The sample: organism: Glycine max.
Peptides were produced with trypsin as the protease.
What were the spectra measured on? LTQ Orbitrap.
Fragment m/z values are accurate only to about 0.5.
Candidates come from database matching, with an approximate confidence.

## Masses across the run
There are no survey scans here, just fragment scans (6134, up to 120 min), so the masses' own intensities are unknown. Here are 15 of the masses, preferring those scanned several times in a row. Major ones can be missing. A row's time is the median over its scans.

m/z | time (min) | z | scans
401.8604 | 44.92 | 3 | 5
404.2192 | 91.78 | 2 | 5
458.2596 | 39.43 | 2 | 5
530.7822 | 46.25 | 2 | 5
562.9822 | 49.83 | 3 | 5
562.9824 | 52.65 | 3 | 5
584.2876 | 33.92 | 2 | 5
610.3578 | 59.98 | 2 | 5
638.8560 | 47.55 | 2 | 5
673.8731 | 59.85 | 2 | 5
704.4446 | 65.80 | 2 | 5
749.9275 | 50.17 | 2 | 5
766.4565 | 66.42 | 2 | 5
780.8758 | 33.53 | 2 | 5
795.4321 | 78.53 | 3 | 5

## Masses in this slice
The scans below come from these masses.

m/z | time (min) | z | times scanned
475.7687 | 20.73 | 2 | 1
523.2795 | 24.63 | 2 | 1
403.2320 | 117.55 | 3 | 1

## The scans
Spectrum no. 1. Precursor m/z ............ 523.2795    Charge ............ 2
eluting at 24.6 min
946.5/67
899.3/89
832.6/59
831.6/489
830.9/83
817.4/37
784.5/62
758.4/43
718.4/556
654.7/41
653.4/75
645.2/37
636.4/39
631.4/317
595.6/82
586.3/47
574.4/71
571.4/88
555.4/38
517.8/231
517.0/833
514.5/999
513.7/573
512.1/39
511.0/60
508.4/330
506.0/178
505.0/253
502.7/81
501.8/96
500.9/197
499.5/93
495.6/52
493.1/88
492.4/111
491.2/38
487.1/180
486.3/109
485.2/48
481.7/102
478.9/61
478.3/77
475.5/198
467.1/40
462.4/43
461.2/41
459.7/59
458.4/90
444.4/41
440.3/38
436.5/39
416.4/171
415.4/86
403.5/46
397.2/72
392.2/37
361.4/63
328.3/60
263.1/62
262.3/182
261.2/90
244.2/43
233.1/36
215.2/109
Best candidate: VDISGVNVDK [0.99]
Ions assigned:
ion	m/z
b(2)	215.2
y(2)-H2O	244.2
y(2)	262.3
b(3)	328.3
y(3)	361.4
b(4)-H2O	397.2
b(4)	415.4
y(8)++	416.4
a(5)	444.4
y(4)-NH3	458.4
y(4)	475.5
precursor-H2O++	514.5
b(6)	571.4
y(5)	574.4
y(6)	631.4
y(7)	718.4
b(8)	784.5
y(8)	831.6
y(8) M+1	832.6
y(9)	946.5

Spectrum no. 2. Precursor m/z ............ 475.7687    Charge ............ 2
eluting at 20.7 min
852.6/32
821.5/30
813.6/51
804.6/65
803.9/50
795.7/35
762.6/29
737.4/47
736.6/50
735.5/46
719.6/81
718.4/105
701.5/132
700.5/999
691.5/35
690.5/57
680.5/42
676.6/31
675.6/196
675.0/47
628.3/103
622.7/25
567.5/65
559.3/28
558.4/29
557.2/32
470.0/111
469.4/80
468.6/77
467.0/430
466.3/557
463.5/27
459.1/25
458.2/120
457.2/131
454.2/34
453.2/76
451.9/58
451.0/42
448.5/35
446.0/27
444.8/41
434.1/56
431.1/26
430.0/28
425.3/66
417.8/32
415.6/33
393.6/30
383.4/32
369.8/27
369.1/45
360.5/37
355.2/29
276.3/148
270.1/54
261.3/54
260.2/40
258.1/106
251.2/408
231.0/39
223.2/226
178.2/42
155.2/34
Best candidate: HIPVIDEK [0.90]
Ions assigned:
ion	m/z
a(2)	223.2
b(2)	251.2
y(2)-H2O	258.1
y(2)	276.3
precursor-H2O++	466.3
b(6)	675.6
b(6) M+1	676.6
y(6)	700.5
y(6) M+1	701.5
b(7)	804.6
y(7)	813.6

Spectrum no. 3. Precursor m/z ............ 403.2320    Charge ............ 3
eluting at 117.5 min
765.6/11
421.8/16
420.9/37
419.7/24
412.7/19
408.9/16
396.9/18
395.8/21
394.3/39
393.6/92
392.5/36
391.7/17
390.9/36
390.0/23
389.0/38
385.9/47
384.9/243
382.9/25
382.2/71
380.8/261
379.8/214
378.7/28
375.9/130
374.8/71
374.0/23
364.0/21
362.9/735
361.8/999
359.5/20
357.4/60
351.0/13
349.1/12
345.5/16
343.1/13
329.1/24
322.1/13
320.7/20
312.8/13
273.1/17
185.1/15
Best candidate: none found

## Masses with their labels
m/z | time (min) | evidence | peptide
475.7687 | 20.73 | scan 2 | HIPVIDEK
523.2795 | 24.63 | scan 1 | VDISGVNVDK
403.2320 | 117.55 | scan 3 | unassigned